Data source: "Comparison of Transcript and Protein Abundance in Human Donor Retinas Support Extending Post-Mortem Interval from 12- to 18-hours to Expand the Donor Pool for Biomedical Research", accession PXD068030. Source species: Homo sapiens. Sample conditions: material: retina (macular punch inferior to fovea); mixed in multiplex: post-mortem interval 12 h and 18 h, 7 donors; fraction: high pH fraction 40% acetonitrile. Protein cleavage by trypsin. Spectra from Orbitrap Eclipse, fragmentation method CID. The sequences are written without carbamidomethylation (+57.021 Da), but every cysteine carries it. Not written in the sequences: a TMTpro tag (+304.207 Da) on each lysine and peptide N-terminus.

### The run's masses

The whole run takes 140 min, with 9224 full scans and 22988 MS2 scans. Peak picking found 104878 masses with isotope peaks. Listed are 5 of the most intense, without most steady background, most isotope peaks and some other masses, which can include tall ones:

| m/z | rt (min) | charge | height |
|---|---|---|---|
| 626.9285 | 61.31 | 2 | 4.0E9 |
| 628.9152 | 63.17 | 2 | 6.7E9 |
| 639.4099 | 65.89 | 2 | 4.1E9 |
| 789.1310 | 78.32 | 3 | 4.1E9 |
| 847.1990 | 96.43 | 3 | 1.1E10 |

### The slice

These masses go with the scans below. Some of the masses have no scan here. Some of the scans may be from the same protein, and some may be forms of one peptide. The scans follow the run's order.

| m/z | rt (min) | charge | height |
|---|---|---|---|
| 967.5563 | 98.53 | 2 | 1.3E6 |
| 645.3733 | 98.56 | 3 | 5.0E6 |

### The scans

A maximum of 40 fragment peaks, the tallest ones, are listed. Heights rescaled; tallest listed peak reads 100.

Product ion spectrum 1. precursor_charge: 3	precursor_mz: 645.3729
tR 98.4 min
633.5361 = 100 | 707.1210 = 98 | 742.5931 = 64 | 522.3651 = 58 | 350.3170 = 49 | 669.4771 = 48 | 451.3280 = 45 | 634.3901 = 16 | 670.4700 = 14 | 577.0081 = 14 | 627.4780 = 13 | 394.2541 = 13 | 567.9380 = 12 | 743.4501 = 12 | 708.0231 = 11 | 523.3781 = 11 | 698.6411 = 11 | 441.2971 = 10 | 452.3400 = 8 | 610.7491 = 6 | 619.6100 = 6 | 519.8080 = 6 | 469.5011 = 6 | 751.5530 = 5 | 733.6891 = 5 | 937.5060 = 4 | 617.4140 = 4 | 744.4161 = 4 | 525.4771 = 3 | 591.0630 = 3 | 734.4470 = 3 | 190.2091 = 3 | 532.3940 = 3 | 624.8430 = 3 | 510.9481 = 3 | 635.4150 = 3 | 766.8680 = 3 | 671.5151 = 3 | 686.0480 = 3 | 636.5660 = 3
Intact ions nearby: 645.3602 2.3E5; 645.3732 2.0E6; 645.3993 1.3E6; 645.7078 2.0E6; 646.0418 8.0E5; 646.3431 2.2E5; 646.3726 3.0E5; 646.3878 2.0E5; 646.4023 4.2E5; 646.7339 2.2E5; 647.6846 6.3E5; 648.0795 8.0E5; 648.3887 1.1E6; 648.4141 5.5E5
Matched peaks: 451.3280 [y1 +K] | 522.3651 [y2 +A] | 937.5060 [b5]
Likeliest peptide: EVAFWTNLFAK
Probability: 0.90

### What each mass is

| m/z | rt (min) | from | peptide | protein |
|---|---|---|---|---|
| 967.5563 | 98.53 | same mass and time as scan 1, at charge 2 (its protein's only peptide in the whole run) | EVAFWTNLFAK | CES1 (rests on one peptide) |
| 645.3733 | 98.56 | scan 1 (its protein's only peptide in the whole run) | EVAFWTNLFAK | CES1 (rests on one peptide) |